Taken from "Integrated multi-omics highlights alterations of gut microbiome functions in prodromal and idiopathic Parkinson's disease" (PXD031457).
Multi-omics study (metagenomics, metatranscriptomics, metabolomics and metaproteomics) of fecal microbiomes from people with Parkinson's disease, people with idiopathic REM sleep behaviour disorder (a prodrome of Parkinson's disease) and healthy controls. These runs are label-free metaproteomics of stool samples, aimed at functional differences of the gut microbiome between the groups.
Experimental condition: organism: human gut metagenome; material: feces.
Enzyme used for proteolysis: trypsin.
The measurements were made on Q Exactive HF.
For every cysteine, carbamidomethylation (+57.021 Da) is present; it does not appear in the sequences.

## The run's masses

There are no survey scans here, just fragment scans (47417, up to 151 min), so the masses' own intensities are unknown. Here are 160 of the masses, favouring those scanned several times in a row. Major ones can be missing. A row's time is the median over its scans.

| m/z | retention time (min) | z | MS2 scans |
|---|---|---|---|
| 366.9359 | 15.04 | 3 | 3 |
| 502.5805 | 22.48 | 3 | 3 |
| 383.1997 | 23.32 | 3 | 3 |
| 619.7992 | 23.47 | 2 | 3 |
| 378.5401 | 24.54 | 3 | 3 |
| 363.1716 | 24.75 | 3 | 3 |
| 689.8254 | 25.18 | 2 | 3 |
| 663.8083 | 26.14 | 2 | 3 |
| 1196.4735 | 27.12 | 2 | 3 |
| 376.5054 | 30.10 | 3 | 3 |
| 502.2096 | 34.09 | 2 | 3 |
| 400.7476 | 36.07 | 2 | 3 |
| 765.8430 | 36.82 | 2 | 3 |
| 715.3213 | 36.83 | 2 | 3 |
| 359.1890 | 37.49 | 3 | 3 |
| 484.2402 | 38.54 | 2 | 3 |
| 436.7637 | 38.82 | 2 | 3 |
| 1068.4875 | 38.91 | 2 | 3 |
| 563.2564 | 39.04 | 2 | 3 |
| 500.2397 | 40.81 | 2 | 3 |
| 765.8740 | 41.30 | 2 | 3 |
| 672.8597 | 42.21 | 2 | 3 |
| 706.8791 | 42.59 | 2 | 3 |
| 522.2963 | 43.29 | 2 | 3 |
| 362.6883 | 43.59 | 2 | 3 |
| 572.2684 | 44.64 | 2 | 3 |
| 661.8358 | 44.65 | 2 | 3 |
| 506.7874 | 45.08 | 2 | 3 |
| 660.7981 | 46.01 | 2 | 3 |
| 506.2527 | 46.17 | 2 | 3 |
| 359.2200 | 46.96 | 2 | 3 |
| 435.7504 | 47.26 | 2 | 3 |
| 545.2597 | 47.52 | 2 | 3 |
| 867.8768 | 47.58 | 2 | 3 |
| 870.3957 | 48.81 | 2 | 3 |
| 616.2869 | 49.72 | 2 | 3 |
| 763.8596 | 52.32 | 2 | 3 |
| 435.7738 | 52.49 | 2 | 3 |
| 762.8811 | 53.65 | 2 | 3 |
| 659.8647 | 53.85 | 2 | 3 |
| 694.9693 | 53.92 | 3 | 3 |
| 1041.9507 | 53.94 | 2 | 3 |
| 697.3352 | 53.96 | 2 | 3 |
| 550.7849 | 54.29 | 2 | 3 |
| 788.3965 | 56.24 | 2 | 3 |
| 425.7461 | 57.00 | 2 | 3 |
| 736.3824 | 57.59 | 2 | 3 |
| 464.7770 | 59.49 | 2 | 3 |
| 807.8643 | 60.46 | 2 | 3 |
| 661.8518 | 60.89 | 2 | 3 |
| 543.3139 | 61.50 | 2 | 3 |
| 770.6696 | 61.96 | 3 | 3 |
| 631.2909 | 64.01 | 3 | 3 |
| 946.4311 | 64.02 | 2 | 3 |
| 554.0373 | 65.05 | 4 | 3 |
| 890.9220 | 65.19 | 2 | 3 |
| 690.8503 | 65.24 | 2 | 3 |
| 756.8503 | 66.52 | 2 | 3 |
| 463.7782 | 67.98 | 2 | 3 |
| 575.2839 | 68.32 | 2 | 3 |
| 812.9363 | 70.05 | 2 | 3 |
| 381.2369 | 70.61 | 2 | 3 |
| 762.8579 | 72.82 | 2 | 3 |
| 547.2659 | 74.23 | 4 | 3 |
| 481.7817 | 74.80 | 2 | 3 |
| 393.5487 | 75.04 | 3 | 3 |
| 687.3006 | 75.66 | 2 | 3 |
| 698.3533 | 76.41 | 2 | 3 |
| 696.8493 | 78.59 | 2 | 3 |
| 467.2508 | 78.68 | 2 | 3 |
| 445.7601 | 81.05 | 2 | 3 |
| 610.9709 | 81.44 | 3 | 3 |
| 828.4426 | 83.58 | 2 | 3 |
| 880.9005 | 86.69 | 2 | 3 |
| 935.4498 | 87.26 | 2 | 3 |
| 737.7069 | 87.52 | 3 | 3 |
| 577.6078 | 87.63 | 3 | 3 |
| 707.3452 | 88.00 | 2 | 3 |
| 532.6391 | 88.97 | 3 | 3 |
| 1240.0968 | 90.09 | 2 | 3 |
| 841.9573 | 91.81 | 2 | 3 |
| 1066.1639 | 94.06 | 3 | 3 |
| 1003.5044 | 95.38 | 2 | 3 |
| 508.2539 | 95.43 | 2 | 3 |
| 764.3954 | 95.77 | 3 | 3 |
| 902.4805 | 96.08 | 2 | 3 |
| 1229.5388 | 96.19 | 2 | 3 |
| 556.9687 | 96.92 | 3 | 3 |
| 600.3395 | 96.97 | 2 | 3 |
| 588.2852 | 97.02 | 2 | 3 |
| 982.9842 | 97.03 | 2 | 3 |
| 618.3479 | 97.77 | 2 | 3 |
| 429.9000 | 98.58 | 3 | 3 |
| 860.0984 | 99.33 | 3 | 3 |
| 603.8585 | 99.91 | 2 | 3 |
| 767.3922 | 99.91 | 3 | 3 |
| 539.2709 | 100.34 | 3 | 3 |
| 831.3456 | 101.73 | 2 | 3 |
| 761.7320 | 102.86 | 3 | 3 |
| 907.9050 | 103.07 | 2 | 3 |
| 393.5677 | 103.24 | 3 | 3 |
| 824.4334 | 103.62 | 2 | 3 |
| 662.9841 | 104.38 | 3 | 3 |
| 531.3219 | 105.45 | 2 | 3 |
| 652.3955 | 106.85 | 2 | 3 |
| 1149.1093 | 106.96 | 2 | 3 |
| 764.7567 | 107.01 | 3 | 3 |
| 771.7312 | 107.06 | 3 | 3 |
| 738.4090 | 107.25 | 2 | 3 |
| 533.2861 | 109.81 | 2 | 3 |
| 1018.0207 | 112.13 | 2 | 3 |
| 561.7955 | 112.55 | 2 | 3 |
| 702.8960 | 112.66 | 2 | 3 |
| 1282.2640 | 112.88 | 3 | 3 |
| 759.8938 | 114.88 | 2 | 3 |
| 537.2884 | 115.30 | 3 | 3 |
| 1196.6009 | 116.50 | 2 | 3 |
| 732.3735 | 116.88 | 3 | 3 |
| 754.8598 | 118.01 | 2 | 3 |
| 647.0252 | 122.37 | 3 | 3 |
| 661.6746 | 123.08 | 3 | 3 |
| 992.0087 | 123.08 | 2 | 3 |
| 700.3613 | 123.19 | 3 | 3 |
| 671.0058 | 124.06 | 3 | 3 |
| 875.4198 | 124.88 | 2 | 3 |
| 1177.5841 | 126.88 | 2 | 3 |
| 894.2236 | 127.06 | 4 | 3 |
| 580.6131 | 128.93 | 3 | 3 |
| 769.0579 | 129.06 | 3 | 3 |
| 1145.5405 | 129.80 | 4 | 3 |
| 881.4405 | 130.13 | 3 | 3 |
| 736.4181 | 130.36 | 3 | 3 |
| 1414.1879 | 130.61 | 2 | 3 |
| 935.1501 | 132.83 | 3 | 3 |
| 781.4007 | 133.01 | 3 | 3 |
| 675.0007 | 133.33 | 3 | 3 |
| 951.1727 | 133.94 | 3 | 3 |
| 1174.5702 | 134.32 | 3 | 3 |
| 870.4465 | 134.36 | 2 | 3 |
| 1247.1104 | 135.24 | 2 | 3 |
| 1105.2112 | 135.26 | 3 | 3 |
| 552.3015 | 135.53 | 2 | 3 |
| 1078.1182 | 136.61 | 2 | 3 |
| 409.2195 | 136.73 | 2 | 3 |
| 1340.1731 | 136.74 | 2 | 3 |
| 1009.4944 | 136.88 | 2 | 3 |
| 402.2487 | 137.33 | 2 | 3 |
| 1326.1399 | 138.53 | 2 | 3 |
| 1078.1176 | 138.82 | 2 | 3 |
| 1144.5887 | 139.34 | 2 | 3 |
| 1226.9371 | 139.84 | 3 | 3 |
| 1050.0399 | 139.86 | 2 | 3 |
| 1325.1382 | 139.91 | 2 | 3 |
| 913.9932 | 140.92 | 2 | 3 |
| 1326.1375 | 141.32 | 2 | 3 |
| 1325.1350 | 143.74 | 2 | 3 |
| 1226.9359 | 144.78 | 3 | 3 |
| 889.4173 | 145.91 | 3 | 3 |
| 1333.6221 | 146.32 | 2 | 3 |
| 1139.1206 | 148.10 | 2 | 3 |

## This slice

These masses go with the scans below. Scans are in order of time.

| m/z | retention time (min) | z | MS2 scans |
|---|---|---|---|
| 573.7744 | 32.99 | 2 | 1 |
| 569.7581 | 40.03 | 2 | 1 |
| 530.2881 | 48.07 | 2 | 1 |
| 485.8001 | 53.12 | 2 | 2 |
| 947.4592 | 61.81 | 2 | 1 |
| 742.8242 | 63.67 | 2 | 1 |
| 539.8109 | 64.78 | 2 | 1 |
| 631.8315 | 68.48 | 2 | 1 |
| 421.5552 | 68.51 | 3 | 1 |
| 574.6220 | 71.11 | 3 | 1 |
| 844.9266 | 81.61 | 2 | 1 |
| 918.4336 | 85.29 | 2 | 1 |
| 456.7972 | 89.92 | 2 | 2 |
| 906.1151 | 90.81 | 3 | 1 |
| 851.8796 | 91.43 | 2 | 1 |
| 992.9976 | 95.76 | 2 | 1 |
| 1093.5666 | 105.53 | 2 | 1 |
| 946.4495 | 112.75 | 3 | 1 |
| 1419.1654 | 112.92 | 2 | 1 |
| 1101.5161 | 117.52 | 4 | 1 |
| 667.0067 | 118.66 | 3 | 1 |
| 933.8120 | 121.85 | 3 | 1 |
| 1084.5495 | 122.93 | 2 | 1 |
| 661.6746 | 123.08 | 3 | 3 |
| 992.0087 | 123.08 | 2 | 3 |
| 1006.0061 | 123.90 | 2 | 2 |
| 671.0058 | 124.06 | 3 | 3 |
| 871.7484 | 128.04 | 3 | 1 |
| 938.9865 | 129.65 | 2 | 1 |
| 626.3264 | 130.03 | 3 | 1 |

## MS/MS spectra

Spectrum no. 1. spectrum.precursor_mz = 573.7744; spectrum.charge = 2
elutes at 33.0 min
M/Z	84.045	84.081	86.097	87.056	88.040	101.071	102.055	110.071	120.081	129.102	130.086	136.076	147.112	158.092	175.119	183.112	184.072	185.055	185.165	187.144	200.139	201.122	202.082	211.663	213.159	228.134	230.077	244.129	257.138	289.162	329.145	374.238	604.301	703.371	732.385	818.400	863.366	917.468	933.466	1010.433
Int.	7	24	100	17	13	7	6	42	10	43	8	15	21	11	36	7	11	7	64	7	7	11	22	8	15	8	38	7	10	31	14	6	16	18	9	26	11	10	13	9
Peaks accounted for: 175.119 y1 +R, 289.162 y2 +N, 604.301 y5 +TVD, 703.371 y6 +V, 818.400 y7 +D, 917.468 y8 +V, 230.077 b2 +ND, 329.145 b3 +V, 158.092 y1-NH3, 87.056 a1, 202.082 a2, 88.040 immonium D
Proposed peptides:
1. NDVDVTVDNR: 99%

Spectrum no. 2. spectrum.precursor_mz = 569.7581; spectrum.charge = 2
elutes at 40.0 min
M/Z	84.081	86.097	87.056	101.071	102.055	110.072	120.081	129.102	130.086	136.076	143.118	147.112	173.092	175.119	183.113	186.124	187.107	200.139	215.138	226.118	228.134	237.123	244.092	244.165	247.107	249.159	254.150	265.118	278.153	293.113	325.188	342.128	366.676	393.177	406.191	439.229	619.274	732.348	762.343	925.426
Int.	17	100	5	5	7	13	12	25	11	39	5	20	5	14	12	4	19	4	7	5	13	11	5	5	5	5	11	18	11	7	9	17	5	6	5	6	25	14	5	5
Peaks accounted for: 147.112 y1 +K, 278.153 y2 +M, 393.177 y3 +D, 619.274 y5 +PE, 228.134 b2 +IN, 129.102 y1-H2O, 130.086 y1-NH3, 200.139 a2, 244.092 NE internal, 265.118 EY-CO internal, 293.113 EY internal, 342.128 PED internal, 84.081 immonium K-NH3, 86.097 immonium L/I, 87.056 immonium N, 102.055 immonium E, 136.076 immonium Y
Proposed peptides:
1. INEYPEDMK: 99%

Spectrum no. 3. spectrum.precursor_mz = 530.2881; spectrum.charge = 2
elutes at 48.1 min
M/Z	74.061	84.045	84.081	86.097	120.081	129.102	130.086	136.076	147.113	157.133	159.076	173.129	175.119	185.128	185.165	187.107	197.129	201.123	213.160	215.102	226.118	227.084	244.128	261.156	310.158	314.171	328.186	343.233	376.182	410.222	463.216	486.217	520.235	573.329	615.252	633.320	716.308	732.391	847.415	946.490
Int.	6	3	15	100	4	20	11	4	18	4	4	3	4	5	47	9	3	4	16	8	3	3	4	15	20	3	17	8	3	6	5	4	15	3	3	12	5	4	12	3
Peaks accounted for: 147.113 y1 +K, 633.320 y6, 847.415 y8 +VD, 946.490 y9 +V, 213.160 b2 +LV, 129.102 y1-H2O, 130.086 y1-NH3, 185.165 a2, 187.107 VD-CO internal, 215.102 VD internal, 314.171 VVD internal, 84.045 immonium E-H2O, 84.081 immonium K-NH3, 86.097 immonium L/I
Proposed peptides:
1. LVVDSNGEVK: 65%
2. LVDVSNGEVK: 10%
The order of two neighbouring residues is in doubt.

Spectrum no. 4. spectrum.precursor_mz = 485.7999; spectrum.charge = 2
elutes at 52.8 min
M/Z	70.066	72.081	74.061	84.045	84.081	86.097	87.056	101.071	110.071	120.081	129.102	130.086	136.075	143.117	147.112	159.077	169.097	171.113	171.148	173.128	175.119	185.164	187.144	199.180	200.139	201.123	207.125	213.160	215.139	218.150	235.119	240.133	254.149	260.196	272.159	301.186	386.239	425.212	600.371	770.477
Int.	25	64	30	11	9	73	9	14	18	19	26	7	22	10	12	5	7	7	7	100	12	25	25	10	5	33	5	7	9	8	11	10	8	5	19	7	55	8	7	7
Peaks accounted for: 147.112 y1 +K, 218.150 y2 +A, 386.239 y4 +PA, 600.371 y6 +TI, 770.477 y8 +AV, 201.123 b2 +TV, 272.159 b3 +A, 129.102 y1-H2O, 130.086 y1-NH3, 200.139 y2-H2O, 254.149 b3-H2O, 74.061 a1, 173.128 a2, 143.117 VA-CO internal, 169.097 PA internal, 171.113 VA internal, 187.144 TI-CO internal, 215.139 TI internal, 240.133 PAA internal, 70.066 immonium P, 72.081 immonium V, 84.081 immonium K-NH3, 86.097 immonium L/I
Proposed peptides:
1. TVAVTIPAAK: 90%

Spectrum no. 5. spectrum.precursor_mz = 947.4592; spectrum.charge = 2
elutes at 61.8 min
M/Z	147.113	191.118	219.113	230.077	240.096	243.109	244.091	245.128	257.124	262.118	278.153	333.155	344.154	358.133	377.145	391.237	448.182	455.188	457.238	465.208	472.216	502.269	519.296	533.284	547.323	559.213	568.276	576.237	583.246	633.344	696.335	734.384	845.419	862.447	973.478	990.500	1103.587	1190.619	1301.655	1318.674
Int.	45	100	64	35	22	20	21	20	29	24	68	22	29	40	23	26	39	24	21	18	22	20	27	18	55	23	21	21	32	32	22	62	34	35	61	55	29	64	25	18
Peaks accounted for: 147.113 y1 +K, 278.153 y2 +M, 391.237 y3 +I, 519.296 y4 +Q, 633.344 y5 +N, 734.384 y6 +T, 862.447 y7 +Q, 990.500 y8 +Q, 1103.587 y9 +I, 1190.619 y10 +S, 1318.674 y11 +Q, 219.113 b2 +AF, 333.155 b3 +N, 448.182 b4 +D, 576.237 b5 +Q, 502.269 y4-NH3, 845.419 y7-NH3, 973.478 y8-NH3, 1301.655 y11-NH3, 559.213 b5-NH3, 191.118 a2, 230.077 ND internal, 243.109 NQ internal, 244.091 DQ internal, 257.124 QQ internal, 262.118 FN internal, 344.154 QQS internal, 358.133 NDQ internal, 377.145 FND internal, 457.238 QQSI internal, 472.216 QQTN internal
Proposed peptides:
1. AFNDQQSIQQTNQIMK: 99%

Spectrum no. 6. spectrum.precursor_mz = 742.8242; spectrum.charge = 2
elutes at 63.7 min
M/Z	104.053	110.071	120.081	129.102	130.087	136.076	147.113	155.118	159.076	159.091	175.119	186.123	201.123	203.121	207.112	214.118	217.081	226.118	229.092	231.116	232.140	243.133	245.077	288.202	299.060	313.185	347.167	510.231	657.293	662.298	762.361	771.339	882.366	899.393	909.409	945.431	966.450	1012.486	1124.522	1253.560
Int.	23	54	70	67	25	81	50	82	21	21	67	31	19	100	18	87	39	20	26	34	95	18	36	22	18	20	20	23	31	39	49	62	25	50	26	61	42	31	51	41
Peaks accounted for: 175.119 y1 +R, 232.140 y2 +G, 347.167 y3 +D, 510.231 y4 +Y, 657.293 y5 +F, 771.339 y6 +N, 899.393 y7 +Q, 1012.486 y8 +L, 245.077 b2 +DE, 882.366 y7-NH3, 217.081 a2, 120.081 immonium F, 136.076 immonium Y
Proposed peptides:
1. DENNLQNFYDGR: 99%
Further peaks fit a co-eluting peptide: VMEGTGFSEEELR, 2+, precursor 742.34. Ions: 231.116 b2, 288.202 y2, 762.361 y6, 966.450 y8, 1124.522 y10, 1253.560 y11

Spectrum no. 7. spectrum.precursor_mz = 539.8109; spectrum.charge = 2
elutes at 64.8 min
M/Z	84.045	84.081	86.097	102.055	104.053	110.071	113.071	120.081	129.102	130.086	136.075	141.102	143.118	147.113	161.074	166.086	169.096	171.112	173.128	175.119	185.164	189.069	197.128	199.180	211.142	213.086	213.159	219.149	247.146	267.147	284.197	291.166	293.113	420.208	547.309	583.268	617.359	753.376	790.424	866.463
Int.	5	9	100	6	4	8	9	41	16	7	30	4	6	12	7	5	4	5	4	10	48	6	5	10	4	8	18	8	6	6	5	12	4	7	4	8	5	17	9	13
Peaks accounted for: 147.113 y1 +K, 291.166 y3 +GS, 420.208 y4 +E, 583.268 y5 +Y, 753.376 y7 +GL, 866.463 y8 +I, 213.159 b2 +VI, 129.102 y1-H2O, 130.086 y1-NH3, 185.164 a2, 143.118 IG-CO internal, 171.112 IG internal, 284.197 IIG internal, 293.113 YE internal, 84.045 immonium E-H2O, 84.081 immonium K-NH3, 86.097 immonium L/I, 102.055 immonium E, 136.075 immonium Y
Proposed peptides:
1. VIIGLYEGSK: 99%

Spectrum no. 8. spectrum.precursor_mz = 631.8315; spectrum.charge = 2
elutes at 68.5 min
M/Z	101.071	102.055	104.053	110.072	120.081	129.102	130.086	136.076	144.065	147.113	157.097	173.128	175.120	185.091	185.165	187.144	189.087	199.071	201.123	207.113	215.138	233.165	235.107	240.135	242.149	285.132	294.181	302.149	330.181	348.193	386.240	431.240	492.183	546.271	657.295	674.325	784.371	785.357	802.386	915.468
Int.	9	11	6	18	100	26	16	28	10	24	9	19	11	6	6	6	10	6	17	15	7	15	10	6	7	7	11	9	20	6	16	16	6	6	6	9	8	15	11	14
Peaks accounted for: 147.113 y1 +K, 294.181 y2 +F, 431.240 y3 +H, 546.271 y4 +D, 674.325 y5 +Q, 802.386 y6 +Q, 915.468 y7 +L, 201.123 b2 +LS, 348.193 b3 +F, 129.102 y1-H2O, 130.086 y1-NH3, 657.295 y5-NH3, 784.371 y6-H2O, 785.357 y6-NH3, 330.181 b3-H2O, 173.128 a2, 207.113 SF-CO internal, 235.107 SF internal, 242.149 LQ internal, 285.132 HF internal, 101.071 immonium Q, 110.072 immonium H, 120.081 immonium F
Proposed peptides:
1. LSFLQQDHFK: 99%

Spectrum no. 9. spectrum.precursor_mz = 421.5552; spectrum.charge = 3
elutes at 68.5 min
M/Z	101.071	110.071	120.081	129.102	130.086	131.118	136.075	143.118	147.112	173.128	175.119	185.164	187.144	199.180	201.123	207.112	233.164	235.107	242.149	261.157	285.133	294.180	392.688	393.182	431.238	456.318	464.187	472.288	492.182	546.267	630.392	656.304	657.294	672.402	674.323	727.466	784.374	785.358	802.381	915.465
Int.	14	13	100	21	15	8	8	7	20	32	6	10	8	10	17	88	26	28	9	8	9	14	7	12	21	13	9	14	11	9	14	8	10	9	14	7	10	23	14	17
Same neutral mass as scan 8, in a different charge state and at about the same time. Recurring here: that scan's b2, y1, y2, y3, y4, y5, y6 and y7.
Peaks accounted for: 147.112 y1 +K, 294.180 y2 +F, 431.238 y3 +H, 546.267 y4 +D, 674.323 y5 +Q, 802.381 y6 +Q, 915.465 y7 +L, 201.123 b2 +LS, 129.102 y1-H2O, 130.086 y1-NH3, 657.294 y5-NH3, 784.374 y6-H2O, 785.358 y6-NH3, 392.688 y6-H2O++, 393.182 y6-NH3++, 173.128 a2, 207.112 SF-CO internal, 233.164 FL-CO internal, 235.107 SF internal, 242.149 LQ internal, 261.157 FL internal, 285.133 HF internal, 101.071 immonium Q, 110.071 immonium H, 120.081 immonium F
Proposed peptides:
1. LSFLQQDHFK: 99%

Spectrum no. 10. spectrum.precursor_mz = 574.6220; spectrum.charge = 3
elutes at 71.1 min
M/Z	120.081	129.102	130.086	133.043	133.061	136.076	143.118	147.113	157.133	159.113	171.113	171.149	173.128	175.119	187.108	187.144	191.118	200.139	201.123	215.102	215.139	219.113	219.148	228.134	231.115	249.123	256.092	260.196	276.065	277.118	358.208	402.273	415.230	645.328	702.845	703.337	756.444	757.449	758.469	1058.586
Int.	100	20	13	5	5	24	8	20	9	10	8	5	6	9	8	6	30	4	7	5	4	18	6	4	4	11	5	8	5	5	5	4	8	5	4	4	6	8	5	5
Peaks accounted for: no assignments
Proposed peptides: unidentified

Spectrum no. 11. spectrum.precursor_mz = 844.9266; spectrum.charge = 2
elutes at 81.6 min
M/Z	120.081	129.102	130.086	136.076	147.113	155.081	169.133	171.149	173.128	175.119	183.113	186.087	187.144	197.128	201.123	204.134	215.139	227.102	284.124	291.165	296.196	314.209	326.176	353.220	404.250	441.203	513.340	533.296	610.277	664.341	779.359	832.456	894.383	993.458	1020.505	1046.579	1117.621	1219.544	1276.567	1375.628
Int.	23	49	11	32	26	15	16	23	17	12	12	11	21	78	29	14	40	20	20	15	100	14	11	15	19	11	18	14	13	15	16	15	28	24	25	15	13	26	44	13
Peaks accounted for: 147.113 y1 +K, 291.165 y3 +GS, 404.250 y4 +L, 533.296 y5 +E, 664.341 y6 +M, 779.359 y7 +D, 894.383 y8 +D, 993.458 y9 +V, 1219.544 y11 +PE, 610.277 y11++, 1276.567 y12 +G, 1375.628 y13 +V, 215.139 b2 +IT, 314.209 b3 +V, 129.102 y1-H2O, 130.086 y1-NH3, 197.128 b2-H2O, 296.196 b3-H2O, 187.144 a2, 155.081 GP internal, 173.128 TV-CO internal, 183.113 TV-H2O internal, 201.123 TV internal, 227.102 PE internal, 284.124 GPE internal, 353.220 VVGP internal
Proposed peptides:
1. ITVVGPEVDDMELGSK: 99%

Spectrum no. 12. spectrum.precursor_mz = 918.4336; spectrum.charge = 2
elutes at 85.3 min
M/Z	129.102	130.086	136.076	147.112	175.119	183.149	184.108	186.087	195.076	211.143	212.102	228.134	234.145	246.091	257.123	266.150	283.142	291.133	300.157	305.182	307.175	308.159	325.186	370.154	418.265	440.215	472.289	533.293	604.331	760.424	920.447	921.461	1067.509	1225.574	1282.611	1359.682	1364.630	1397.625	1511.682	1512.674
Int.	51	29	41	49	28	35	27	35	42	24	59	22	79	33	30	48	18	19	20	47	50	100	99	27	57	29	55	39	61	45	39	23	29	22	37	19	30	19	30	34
Peaks accounted for: 147.112 y1 +K, 234.145 y2 +S, 305.182 y3 +A, 418.265 y4 +L, 533.293 y5 +D, 604.331 y6 +A, 760.424 y8 +GV, 920.447 y9 +C, 1067.509 y10 +F, 1225.574 y12 +GT, 1282.611 y13 +G, 1397.625 y14 +D, 1511.682 y15 +N, 212.102 b2 +NP, 325.186 b3 +L, 129.102 y1-H2O, 130.086 y1-NH3, 195.076 b2-NH3, 307.175 b3-H2O, 308.159 b3-NH3, 184.108 a2, 183.149 PL-CO internal, 211.143 PL internal, 228.134 LN internal, 300.157 ADL internal, 440.215 PLND internal, 1512.674 y15 M+1
Proposed peptides:
1. NPLNDGGTFCGVADLASK: 99%

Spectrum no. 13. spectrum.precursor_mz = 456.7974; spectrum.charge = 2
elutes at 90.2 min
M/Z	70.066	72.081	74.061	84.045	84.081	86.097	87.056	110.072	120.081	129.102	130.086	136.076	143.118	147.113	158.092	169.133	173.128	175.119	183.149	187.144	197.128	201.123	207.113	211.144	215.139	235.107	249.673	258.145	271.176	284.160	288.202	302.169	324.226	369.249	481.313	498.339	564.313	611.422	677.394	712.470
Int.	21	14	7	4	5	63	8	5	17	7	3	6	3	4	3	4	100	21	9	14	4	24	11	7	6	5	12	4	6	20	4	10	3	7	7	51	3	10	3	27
Peaks accounted for: 175.119 y1 +R, 288.202 y2 +L, 498.339 y4 +PI, 249.673 y4++, 611.422 y5 +L, 712.470 y6 +T, 201.123 b2 +SL, 302.169 b3 +T, 158.092 y1-NH3, 271.176 y2-NH3, 481.313 y4-NH3, 284.160 b3-H2O, 173.128 a2, 183.149 LP-CO internal, 187.144 LT-CO internal, 197.128 LT-H2O internal, 211.144 LP internal, 215.139 LT internal, 324.226 LPI internal, 70.066 immonium P, 74.061 immonium T, 86.097 immonium L/I
Proposed peptides:
1. SLTLPILR: 99%

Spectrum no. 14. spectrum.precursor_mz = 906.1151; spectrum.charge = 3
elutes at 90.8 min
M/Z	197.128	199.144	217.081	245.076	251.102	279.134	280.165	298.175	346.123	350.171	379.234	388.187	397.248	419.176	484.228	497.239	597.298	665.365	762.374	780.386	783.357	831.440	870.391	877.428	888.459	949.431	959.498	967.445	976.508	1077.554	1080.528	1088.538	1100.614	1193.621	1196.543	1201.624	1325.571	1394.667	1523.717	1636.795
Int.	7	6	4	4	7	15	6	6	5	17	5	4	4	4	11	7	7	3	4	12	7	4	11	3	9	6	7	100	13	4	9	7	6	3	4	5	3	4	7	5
Peaks accounted for: 597.298 y5, 783.357 y7 +GE, 870.391 y8 +S, 967.445 y9 +P, 484.228 y9++, 1080.528 y10 +I, 1193.621 y11 +L, 199.144 b2 +VV, 665.365 b6, 780.386 b7 +D, 877.428 b8 +P, 976.508 b9 +V, 1077.554 b10 +T, 1394.667 b13 +TTD, 1523.717 b14 +E, 762.374 b14++, 1636.795 b15 +L, 949.431 y9-H2O, 197.128 PV internal, 217.081 SE internal, 245.076 DE internal, 280.165 PVT-H2O internal, 298.175 PVT internal, 346.123 TDE internal, 419.176 TTTD internal
Proposed peptides:
1. VVSEIHDPVTTTDELIPSGETSSFR: 99%

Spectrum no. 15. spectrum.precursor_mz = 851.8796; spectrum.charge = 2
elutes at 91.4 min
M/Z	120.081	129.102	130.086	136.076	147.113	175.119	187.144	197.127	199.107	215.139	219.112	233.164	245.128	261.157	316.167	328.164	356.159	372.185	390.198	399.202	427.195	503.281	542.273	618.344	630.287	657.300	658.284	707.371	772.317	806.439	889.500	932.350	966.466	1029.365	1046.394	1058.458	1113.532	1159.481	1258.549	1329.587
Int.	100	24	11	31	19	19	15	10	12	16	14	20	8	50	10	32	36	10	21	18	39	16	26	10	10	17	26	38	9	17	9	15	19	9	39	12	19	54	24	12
Peaks accounted for: 175.119 y1 +R, 542.273 y4 +FYG, 657.300 y5 +D, 772.317 y6 +D, 932.350 y7 +C, 1046.394 y8 +N, 1159.481 y9 +I, 1258.549 y10 +V, 1329.587 y11 +A, 1029.365 y8-NH3, 356.159 b3-H2O, 427.195 b4-H2O, 199.107 a2, 219.112 FA internal, 245.128 PF internal, 316.167 PFA internal, 120.081 immonium F, 136.076 immonium Y
Proposed peptides:
1. EPFAVINCDDFYGR: 99%

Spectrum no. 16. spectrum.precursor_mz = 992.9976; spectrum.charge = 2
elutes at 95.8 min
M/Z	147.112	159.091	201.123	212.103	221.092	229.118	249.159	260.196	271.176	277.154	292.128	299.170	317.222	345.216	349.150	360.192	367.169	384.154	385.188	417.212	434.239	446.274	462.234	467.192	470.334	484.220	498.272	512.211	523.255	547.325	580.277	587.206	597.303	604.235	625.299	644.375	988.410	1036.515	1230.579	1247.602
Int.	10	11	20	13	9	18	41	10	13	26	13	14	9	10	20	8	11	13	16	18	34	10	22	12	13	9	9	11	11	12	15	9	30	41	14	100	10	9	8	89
Peaks accounted for: 147.112 y1 +K, 260.196 y2 +I, 446.274 y3 +W, 547.325 y4 +T, 644.375 y5 +P, 1036.515 y8 +YND, 1247.602 y10 +PN, 277.154 b2 +IY, 625.299 b6, 1230.579 y10-NH3, 249.159 a2, 597.303 a6, 212.103 PN internal, 221.092 YG internal, 292.128 YGA internal, 299.170 GAGI internal, 349.150 YGAG internal, 384.154 YYG internal, 385.188 PTW internal, 498.272 PTWI internal, 604.235 PNYND internal, 159.091 immonium W
Proposed peptides:
1. IYYGAGIPNYNDPTWIK: 99%

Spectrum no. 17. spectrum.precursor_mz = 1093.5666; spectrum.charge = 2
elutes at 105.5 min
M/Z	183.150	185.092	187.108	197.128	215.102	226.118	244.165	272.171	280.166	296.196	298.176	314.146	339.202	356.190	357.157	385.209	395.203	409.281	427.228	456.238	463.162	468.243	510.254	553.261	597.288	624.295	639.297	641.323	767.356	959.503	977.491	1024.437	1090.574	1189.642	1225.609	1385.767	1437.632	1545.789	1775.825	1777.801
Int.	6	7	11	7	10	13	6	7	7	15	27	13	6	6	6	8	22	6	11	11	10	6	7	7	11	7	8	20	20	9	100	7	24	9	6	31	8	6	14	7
Peaks accounted for: 510.254 y4, 639.297 y5 +E, 767.356 y7 +GA, 977.491 y9 +PI, 1090.574 y10 +I, 1189.642 y11 +V, 1385.767 y13 +PV, 1545.789 y14 +C, 215.102 b2 +DV, 385.209 b4 +LG, 641.323 b7 +ANA, 553.261 b6-NH3, 624.295 b7-NH3, 187.108 a2, 197.128 PV internal, 296.196 PVV internal, 314.146 GANA internal, 339.202 PIGA internal, 356.190 LGAN internal, 357.157 CPV internal, 409.281 PVVI internal, 468.243 PIGAE internal, 597.288 PIGAEE internal
Proposed peptides:
1. DVLGANACPVVIPIGAEESFK: 99%

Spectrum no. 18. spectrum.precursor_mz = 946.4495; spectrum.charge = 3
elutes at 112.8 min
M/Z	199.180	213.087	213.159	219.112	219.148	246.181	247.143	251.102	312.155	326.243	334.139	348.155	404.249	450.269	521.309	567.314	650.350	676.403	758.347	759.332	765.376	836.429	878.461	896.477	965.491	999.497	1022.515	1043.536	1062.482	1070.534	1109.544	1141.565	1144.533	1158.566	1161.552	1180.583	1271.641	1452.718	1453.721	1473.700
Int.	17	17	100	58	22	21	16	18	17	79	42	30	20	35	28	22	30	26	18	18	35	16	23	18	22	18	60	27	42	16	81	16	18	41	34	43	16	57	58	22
Peaks accounted for: 246.181 y2 +VK, 450.269 y4 +GF, 521.309 y5 +A, 650.350 y6 +E, 765.376 y7 +D, 878.461 y8 +L, 965.491 y9 +S, 1022.515 y10 +G, 1109.544 y11 +S, 1180.583 y12 +A, 1062.482 b10, 1161.552 b11 +V, 758.347 b7-H2O, 759.332 b7-NH3, 1144.533 b11-NH3, 334.139 FAD internal
Proposed peptides:
1. EGLAQNYTGQVFADYASGSLDEAGFVK: 90%

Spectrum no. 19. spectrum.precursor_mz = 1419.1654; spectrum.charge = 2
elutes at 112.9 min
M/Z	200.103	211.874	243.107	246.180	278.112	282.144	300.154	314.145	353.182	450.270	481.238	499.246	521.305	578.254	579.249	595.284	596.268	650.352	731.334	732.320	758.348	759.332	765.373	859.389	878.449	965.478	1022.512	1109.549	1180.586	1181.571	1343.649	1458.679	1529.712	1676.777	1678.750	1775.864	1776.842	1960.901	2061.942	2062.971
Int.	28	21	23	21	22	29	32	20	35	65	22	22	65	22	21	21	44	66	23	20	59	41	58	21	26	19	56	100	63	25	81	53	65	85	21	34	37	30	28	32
The same neutral mass as scan 18, at another charge and at about the same time. The peaks in common include that scan's y5, y6, y7, y8, y9, y10, y11 and y12.
Peaks accounted for: 246.180 y2 +VK, 450.270 y4 +GF, 521.305 y5 +A, 650.352 y6 +E, 765.373 y7 +D, 878.449 y8 +L, 965.478 y9 +S, 1022.512 y10 +G, 1109.549 y11 +S, 1180.586 y12 +A, 1343.649 y13 +Y, 1458.679 y14 +D, 1529.712 y15 +A, 1676.777 y16 +F, 1775.864 y17 +V, 1960.901 y19 +GQ, 2061.942 y20 +T, 300.154 b3 +EGL, 499.246 b5 +AQ, 282.144 b3-H2O, 353.182 b4-H2O, 481.238 b5-H2O, 595.284 b6-H2O, 596.268 b6-NH3, 758.348 b7-H2O, 759.332 b7-NH3, 859.389 b8-H2O, 200.103 AQ internal, 243.107 QN internal, 278.112 NY internal, 314.145 AQN internal
Proposed peptides:
1. EGLAQNYTGQVFADYASGSLDEAGFVK: 99%

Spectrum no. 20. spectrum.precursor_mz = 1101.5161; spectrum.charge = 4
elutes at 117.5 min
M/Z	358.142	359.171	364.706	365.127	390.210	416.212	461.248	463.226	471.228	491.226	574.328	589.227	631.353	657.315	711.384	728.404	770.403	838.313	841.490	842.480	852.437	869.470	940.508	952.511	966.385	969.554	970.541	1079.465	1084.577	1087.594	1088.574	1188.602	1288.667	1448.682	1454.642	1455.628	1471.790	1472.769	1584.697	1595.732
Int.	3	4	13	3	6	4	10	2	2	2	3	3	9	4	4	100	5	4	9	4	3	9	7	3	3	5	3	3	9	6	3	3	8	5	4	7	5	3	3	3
Peaks accounted for: 390.210 y3 +SQR, 461.248 y4 +A, 574.328 y5 +L, 631.353 y6 +G, 728.404 y7 +P, 364.706 y7++, 841.490 y8 +I, 969.554 y9 +Q, 1084.577 y10 +D, 1288.667 y12 +GF, 1448.682 y13 +C, 770.403 b7, 869.470 b8 +V, 940.508 b9 +A, 711.384 y7-NH3, 952.511 y9-NH3, 852.437 b8-NH3, 359.171 PNF internal, 365.127 FCG internal
Proposed peptides:
1. VLKDENAVAFTTNFDDLGDADIDDPNFCGFDQIPGLASQR via the M+2 peak: 85%

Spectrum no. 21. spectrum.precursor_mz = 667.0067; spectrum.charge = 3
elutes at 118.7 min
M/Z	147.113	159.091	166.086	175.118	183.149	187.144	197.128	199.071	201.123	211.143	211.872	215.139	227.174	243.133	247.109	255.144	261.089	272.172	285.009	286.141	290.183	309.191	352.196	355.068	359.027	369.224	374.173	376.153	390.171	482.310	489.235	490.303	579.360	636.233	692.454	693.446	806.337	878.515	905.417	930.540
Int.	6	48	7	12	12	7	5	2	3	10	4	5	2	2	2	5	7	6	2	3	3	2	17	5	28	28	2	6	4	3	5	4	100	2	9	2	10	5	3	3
Peaks accounted for: 175.118 y1 +R, 272.172 y2 +P, 369.224 y3 +P, 482.310 y4 +L, 579.360 y5 +P, 290.183 y5++, 692.454 y6 +I, 878.515 y7 +W, 247.109 b2 +VM[+15.9949], 376.153 b3 +E, 489.235 b4 +L, 806.337 b7 +MDA, 905.417 b8 +V, 255.144 y2-NH3, 352.196 y3-NH3, 183.149 IP-CO internal, 211.143 IP internal, 215.139 EL-CO internal, 243.133 EL internal, 286.141 DAV internal, 374.173 ELM internal, 390.171 M[+15.9949]EL internal, 159.091 immonium W
Proposed peptides:
1. VM[+15.9949]ELMDAVDTWIPLPPR: 99%

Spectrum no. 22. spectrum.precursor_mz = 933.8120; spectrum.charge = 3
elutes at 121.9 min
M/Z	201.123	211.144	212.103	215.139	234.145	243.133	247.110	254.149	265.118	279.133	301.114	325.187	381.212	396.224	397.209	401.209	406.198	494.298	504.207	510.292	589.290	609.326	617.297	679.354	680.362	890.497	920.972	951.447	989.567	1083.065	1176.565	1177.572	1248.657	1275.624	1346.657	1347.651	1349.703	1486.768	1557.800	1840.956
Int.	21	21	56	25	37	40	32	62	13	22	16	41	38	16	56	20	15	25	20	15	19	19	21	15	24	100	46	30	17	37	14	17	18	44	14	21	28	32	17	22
Peaks accounted for: 234.145 y2 +SK, 381.212 y3 +F, 494.298 y4 +L, 609.326 y5 +D, 680.362 y6 +A, 890.497 y8 +PL, 989.567 y9 +V, 1248.657 y11 +CV, 1349.703 y12 +T, 1486.768 y13 +H, 1557.800 y14 +A, 1840.956 y16 +PW, 920.972 y16++, 1083.065 y19++ +PNL, 401.209 b4, 254.149 b3-H2O, 617.297 b6-H2O, 211.144 LP internal, 212.103 PN internal, 215.139 TI internal, 243.133 IE internal, 325.187 PNL internal, 396.224 APNL internal, 397.209 PLAD internal, 406.198 IEY internal, 510.292 PLADL internal, 679.354 PNLPWA internal
Proposed peptides:
1. GTIEYAPNLPWAHTCVVPLADLFSK: 99%

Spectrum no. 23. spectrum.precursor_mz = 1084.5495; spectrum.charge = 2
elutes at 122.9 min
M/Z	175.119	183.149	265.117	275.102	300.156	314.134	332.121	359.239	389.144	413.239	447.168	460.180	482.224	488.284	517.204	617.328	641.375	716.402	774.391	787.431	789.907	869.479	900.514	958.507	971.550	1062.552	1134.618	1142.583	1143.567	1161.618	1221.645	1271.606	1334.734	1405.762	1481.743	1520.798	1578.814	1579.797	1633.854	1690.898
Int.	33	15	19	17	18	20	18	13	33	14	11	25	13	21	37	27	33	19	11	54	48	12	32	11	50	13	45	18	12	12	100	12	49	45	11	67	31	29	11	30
Peaks accounted for: 175.119 y1 +R, 359.239 y3 +LA, 488.284 y4 +E, 617.328 y5 +E, 716.402 y6 +V, 787.431 y7 +A, 900.514 y8 +I, 971.550 y9 +A, 1134.618 y10 +Y, 1221.645 y11 +S, 1334.734 y12 +L, 1405.762 y13 +A, 1520.798 y14 +D, 1633.854 y15 +L, 1690.898 y16 +G, 275.102 b2-H2O, 332.121 b3-H2O, 389.144 b4-H2O, 460.180 b5-H2O, 517.204 b6-H2O, 265.117 a2, 300.156 LDA internal, 413.239 LDAL internal
Proposed peptides:
1. EYGGAGLDALSYAIAVEELAR: 99%

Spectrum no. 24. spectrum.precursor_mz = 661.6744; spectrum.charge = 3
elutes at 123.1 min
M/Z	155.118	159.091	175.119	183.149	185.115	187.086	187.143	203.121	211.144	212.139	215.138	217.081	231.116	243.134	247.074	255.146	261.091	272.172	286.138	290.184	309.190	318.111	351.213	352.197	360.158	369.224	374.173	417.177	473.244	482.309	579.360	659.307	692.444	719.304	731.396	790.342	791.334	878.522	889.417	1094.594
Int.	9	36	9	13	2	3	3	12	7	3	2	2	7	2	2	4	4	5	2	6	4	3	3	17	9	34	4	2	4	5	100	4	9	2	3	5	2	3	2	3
Relative to scan 21, the neutral mass is about 16.00 Da lighter. Shared peaks include that scan's y1, y2, y3, y4, y5, y5++, y6 and y7. Shifted by that mass: scan 21's b2 to 231.116, b3 to 360.158, b4 to 473.244, b7 to 790.342, b8 to 889.417.
Peaks accounted for: 175.119 y1 +R, 272.172 y2 +P, 369.224 y3 +P, 185.115 y3++, 482.309 y4 +L, 579.360 y5 +P, 290.184 y5++, 692.444 y6 +I, 878.522 y7 +W, 1094.594 y9 +DT, 231.116 b2 +VM, 360.158 b3 +E, 473.244 b4 +L, 719.304 b6 +MD, 790.342 b7 +A, 889.417 b8 +V, 255.146 y2-NH3, 351.213 y3-H2O, 352.197 y3-NH3, 203.121 a2, 183.149 IP-CO internal, 211.144 IP internal, 215.138 EL-CO internal, 217.081 DT internal, 243.134 EL internal, 247.074 MD internal, 261.091 ME internal, 286.138 DAV internal, 318.111 MDA internal, 374.173 MEL internal, 417.177 MDAV internal, 159.091 immonium W
Proposed peptides:
1. VMELMDAVDTWIPLPPR: 99%

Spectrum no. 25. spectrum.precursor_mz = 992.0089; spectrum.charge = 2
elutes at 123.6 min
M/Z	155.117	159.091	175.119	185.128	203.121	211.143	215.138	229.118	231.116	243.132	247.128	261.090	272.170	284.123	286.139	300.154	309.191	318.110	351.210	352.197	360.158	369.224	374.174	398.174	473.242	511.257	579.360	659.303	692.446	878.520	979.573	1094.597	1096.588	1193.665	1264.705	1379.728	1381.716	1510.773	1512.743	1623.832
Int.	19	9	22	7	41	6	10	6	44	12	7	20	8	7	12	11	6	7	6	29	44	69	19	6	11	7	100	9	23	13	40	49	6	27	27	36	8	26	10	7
The same neutral mass as scan 24, in a different charge state. Shared peaks include that scan's b4, y1, y2, y3, y5, y6, y7 and y9.
Peaks accounted for: 175.119 y1 +R, 272.170 y2 +P, 369.224 y3 +P, 579.360 y5 +PL, 692.446 y6 +I, 878.520 y7 +W, 979.573 y8 +T, 1094.597 y9 +D, 1193.665 y10 +V, 1264.705 y11 +A, 1379.728 y12 +D, 1510.773 y13 +M, 231.116 b2 +VM, 360.158 b3 +E, 473.242 b4 +L, 351.210 y3-H2O, 352.197 y3-NH3, 203.121 a2, 211.143 IP internal, 215.138 EL-CO internal, 243.132 EL internal, 261.090 ME internal, 286.139 DAV internal, 318.110 MDA internal, 374.174 MEL internal, 159.091 immonium W
Proposed peptides:
1. VMELMDAVDTWIPLPPR: 99%

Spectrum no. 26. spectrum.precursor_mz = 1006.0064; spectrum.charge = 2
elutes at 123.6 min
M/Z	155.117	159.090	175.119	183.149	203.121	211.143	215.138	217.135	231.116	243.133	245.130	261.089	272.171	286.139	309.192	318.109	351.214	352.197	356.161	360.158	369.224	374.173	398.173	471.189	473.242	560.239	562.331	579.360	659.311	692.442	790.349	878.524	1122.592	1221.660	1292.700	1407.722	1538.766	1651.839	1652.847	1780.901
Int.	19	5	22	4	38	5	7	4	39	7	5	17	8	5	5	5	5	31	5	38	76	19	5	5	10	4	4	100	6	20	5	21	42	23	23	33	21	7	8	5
Compared with scan 25, the neutral mass is about 27.99 Da heavier. Shared peaks include that scan's b3, b4, y1, y2, y3, y5, y6 and y7. Shifted by that mass: that scan's y9 to 1122.592, y10 to 1221.660, y11 to 1292.700, y12 to 1407.722, y13 to 1538.766.
Peaks accounted for: 175.119 y1 +R, 272.171 y2 +P, 369.224 y3 +P, 579.360 y5 +PL, 692.442 y6 +I, 878.524 y7 +W, 1122.592 y9 +DT[+27.9949], 1221.660 y10 +V, 1292.700 y11 +A, 1407.722 y12 +D, 1538.766 y13 +M, 1651.839 y14 +L, 1780.901 y15 +E, 231.116 b2 +VM, 360.158 b3 +E, 473.242 b4 +L, 790.349 b7 +MDA, 351.214 y3-H2O, 352.197 y3-NH3, 562.331 y5-NH3, 203.121 a2, 183.149 IP-CO internal, 211.143 IP internal, 215.138 EL-CO internal, 217.135 LM-CO internal, 243.133 EL internal, 245.130 LM internal, 261.089 ME internal, 286.139 DAV internal, 318.109 MDA internal, 356.161 MEL-H2O internal, 374.173 MEL internal, 159.090 immonium W, 1652.847 y14 M+1
Proposed peptides:
1. VMELMDAVDT[+27.9949]WIPLPPR: 90%

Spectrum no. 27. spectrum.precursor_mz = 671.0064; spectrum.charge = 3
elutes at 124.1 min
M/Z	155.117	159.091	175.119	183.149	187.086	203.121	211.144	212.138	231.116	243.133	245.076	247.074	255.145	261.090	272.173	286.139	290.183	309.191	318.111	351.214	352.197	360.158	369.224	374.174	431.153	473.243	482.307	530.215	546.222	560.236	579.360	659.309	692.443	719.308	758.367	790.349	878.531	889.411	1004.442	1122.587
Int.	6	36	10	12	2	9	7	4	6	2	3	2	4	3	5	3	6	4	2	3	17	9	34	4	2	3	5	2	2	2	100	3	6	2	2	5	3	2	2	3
Same neutral mass as scan 26, at another charge and at about the same time. The peaks in common include scan 26's b4, b7, y1, y2, y3, y5, y6 and y9.
Peaks accounted for: 175.119 y1 +R, 272.173 y2 +P, 369.224 y3 +P, 482.307 y4 +L, 579.360 y5 +P, 290.183 y5++, 692.443 y6 +I, 1122.587 y9 +DT[+27.9949]W, 231.116 b2 +VM, 360.158 b3 +E, 473.243 b4 +L, 719.308 b6 +MD, 790.349 b7 +A, 889.411 b8 +V, 1004.442 b9 +D, 255.145 y2-NH3, 351.214 y3-H2O, 352.197 y3-NH3, 203.121 a2, 183.149 IP-CO internal, 211.144 IP internal, 243.133 EL internal, 245.076 DT[+27.9949] internal, 247.074 MD internal, 261.090 ME internal, 286.139 DAV internal, 318.111 MDA internal, 374.174 MEL internal, 431.153 DT[+27.9949]W internal, 159.091 immonium W
Proposed peptides:
1. VMELMDAVDT[+27.9949]WIPLPPR: 90%

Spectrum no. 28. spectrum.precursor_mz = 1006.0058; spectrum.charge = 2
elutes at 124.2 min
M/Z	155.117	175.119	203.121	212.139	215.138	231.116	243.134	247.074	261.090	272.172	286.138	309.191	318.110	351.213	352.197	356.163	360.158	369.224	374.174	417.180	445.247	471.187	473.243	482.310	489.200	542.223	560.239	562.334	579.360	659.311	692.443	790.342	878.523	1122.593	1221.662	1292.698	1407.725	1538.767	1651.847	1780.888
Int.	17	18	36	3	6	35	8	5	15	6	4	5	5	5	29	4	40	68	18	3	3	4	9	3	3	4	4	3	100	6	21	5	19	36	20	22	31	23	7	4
Same neutral mass as scan 27, in a different charge state and at about the same time. Recurring here: scan 27's b7, y1, y2, y3, y4, y5, y6 and y9.
Peaks accounted for: 175.119 y1 +R, 272.172 y2 +P, 369.224 y3 +P, 482.310 y4 +L, 579.360 y5 +P, 692.443 y6 +I, 878.523 y7 +W, 1122.593 y9 +DT[+27.9949], 1221.662 y10 +V, 1292.698 y11 +A, 1407.725 y12 +D, 1538.767 y13 +M, 1651.847 y14 +L, 1780.888 y15 +E, 231.116 b2 +VM, 360.158 b3 +E, 473.243 b4 +L, 790.342 b7 +MDA, 351.213 y3-H2O, 352.197 y3-NH3, 562.334 y5-NH3, 203.121 a2, 445.247 a4, 215.138 EL-CO internal, 243.134 EL internal, 247.074 MD internal, 261.090 ME internal, 286.138 DAV internal, 318.110 MDA internal, 356.163 MEL-H2O internal, 374.174 MEL internal, 417.180 MDAV internal, 489.200 ELMD internal
Proposed peptides:
1. VMELMDAVDT[+27.9949]WIPLPPR: 90%

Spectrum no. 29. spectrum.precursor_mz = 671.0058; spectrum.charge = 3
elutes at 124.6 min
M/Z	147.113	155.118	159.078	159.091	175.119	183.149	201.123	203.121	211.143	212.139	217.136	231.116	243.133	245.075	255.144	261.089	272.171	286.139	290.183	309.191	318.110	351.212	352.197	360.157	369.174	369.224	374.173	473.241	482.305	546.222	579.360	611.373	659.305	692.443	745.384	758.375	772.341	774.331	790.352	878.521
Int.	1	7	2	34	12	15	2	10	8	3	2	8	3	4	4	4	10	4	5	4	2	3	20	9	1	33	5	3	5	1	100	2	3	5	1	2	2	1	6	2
Same neutral mass as scan 28, at another charge and at about the same time. Shared peaks include scan 28's b7, y1, y2, y3, y4, y5, y6 and y7.
Peaks accounted for: 175.119 y1 +R, 272.171 y2 +P, 369.224 y3 +P, 482.305 y4 +L, 579.360 y5 +P, 290.183 y5++, 692.443 y6 +I, 878.521 y7 +W, 231.116 b2 +VM, 360.157 b3 +E, 473.241 b4 +L, 790.352 b7 +MDA, 255.144 y2-NH3, 351.212 y3-H2O, 352.197 y3-NH3, 772.341 b7-H2O, 203.121 a2, 183.149 IP-CO internal, 211.143 IP internal, 243.133 EL internal, 245.075 DT[+27.9949] internal, 261.089 ME internal, 286.139 DAV internal, 318.110 MDA internal, 374.173 MEL internal, 159.091 immonium W
Proposed peptides:
1. VMELMDAVDT[+27.9949]WIPLPPR: 85%

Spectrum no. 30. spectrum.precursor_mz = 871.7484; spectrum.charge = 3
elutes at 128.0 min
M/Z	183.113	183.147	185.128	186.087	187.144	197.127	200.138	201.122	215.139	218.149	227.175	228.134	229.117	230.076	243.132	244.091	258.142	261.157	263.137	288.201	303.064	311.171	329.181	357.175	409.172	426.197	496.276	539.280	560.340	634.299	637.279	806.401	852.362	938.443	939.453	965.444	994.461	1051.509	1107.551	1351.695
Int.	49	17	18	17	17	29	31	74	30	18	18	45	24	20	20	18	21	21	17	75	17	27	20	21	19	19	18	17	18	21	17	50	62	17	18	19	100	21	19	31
Peaks accounted for: 218.149 y2 +AK, 560.340 y6, 806.401 y8 +MD, 994.461 y10 +GM, 1107.551 y11 +I, 201.122 b2 +SI, 258.142 b3 +G, 329.181 b4 +A, 200.138 y2-H2O, 183.113 b2-H2O, 311.171 b4-H2O, 426.197 b5-H2O, 539.280 b6-H2O, 244.091 GAD internal, 357.175 IGAD internal
Proposed peptides:
1. SIGADLVYAWDNAEIGMMDASLAAK via the M+1 peak: 55%
2. SIGADLVYAWDN[+0.9840]AEIGMMDASLAAK: 35%
Either deamidation, or the instrument picked a heavier isotope.

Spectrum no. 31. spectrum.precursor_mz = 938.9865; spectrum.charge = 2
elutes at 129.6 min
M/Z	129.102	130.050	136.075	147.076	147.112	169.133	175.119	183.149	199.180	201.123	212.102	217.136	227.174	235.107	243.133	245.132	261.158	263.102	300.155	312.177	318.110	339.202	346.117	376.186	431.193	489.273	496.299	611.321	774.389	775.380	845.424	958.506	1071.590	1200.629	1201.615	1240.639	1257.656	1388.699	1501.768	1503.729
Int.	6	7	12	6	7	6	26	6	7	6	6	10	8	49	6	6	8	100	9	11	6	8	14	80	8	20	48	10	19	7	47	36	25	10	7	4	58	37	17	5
Peaks accounted for: 175.119 y1 +R, 312.177 y2 +H, 496.299 y4 +AL, 611.321 y5 +D, 774.389 y6 +Y, 845.424 y7 +A, 958.506 y8 +I, 1071.590 y9 +L, 1200.629 y10 +E, 1257.656 y11 +G, 1388.699 y12 +M, 1501.768 y13 +L, 263.102 b2 +DF, 376.186 b3 +I, 489.273 b4 +L, 1240.639 y11-NH3, 235.107 a2, 199.180 IL-CO internal, 217.136 LM-CO internal, 227.174 IL internal, 243.133 EL internal, 245.132 LM internal, 261.158 FI internal, 300.155 GEL internal, 318.110 MGE internal, 431.193 LMGE internal, 136.075 immonium Y
Proposed peptides:
1. DFILMGELIAYDALHR: 99%

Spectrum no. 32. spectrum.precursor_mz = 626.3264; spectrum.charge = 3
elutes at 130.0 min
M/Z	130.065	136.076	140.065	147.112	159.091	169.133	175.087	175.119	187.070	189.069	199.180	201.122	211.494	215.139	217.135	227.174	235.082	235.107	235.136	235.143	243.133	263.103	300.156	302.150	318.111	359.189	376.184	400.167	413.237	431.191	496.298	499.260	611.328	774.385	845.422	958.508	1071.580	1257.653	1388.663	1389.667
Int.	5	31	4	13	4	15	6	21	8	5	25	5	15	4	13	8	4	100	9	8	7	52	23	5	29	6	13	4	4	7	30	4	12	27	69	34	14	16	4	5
The same neutral mass as scan 31, at another charge and at about the same time. Recurring here: scan 31's y1, y4, y5, y6, y7, y8, y9 and y11.
Peaks accounted for: 175.119 y1 +R, 496.298 y4 +ALH, 611.328 y5 +D, 774.385 y6 +Y, 845.422 y7 +A, 958.508 y8 +I, 1071.580 y9 +L, 1257.653 y11 +GE, 263.103 b2 +DF, 376.184 b3 +I, 235.107 a2, 187.070 GE internal, 189.069 MG internal, 199.180 IL-CO internal, 215.139 EL-CO internal, 227.174 IL internal, 243.133 EL internal, 300.156 GEL internal, 302.150 LMG internal, 318.111 MGE internal, 413.237 GELI internal, 431.191 LMGE internal, 136.076 immonium Y
Proposed peptides:
1. DFILMGELIAYDALHR: 99%

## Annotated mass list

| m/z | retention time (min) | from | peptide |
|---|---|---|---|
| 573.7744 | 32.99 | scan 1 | NDVDVTVDNR |
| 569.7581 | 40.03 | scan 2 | INEYPEDMK |
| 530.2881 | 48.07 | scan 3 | LVVDSNGEVK (uncertain) |
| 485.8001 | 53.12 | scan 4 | TVAVTIPAAK |
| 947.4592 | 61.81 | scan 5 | AFNDQQSIQQTNQIMK |
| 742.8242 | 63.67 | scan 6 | DENNLQNFYDGR |
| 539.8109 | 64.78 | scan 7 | VIIGLYEGSK |
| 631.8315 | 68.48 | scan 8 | LSFLQQDHFK |
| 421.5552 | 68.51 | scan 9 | LSFLQQDHFK |
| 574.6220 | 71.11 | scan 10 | not assigned |
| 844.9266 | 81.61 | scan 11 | ITVVGPEVDDMELGSK |
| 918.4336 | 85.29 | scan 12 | NPLNDGGTFCGVADLASK |
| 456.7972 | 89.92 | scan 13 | SLTLPILR |
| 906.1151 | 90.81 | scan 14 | VVSEIHDPVTTTDELIPSGETSSFR |
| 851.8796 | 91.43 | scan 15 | EPFAVINCDDFYGR |
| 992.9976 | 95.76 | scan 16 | IYYGAGIPNYNDPTWIK |
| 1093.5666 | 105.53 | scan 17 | DVLGANACPVVIPIGAEESFK |
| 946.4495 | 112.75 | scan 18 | EGLAQNYTGQVFADYASGSLDEAGFVK |
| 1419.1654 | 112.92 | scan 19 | EGLAQNYTGQVFADYASGSLDEAGFVK |
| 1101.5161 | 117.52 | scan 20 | VLKDENAVAFTTNFDDLGDADIDDPNFCGFDQIPGLASQR via the M+2 peak |
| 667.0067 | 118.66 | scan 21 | VM[+15.9949]ELMDAVDTWIPLPPR |
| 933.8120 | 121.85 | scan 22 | GTIEYAPNLPWAHTCVVPLADLFSK |
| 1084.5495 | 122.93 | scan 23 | EYGGAGLDALSYAIAVEELAR |
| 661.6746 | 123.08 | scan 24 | VMELMDAVDTWIPLPPR |
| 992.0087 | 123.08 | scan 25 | VMELMDAVDTWIPLPPR |
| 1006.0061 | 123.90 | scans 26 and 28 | VMELMDAVDT[+27.9949]WIPLPPR |
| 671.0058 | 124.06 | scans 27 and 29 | VMELMDAVDT[+27.9949]WIPLPPR |
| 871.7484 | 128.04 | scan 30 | SIGADLVYAWDNAEIGMMDASLAAK via the M+1 peak (uncertain) |
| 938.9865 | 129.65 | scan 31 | DFILMGELIAYDALHR |
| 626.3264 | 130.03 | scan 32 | DFILMGELIAYDALHR |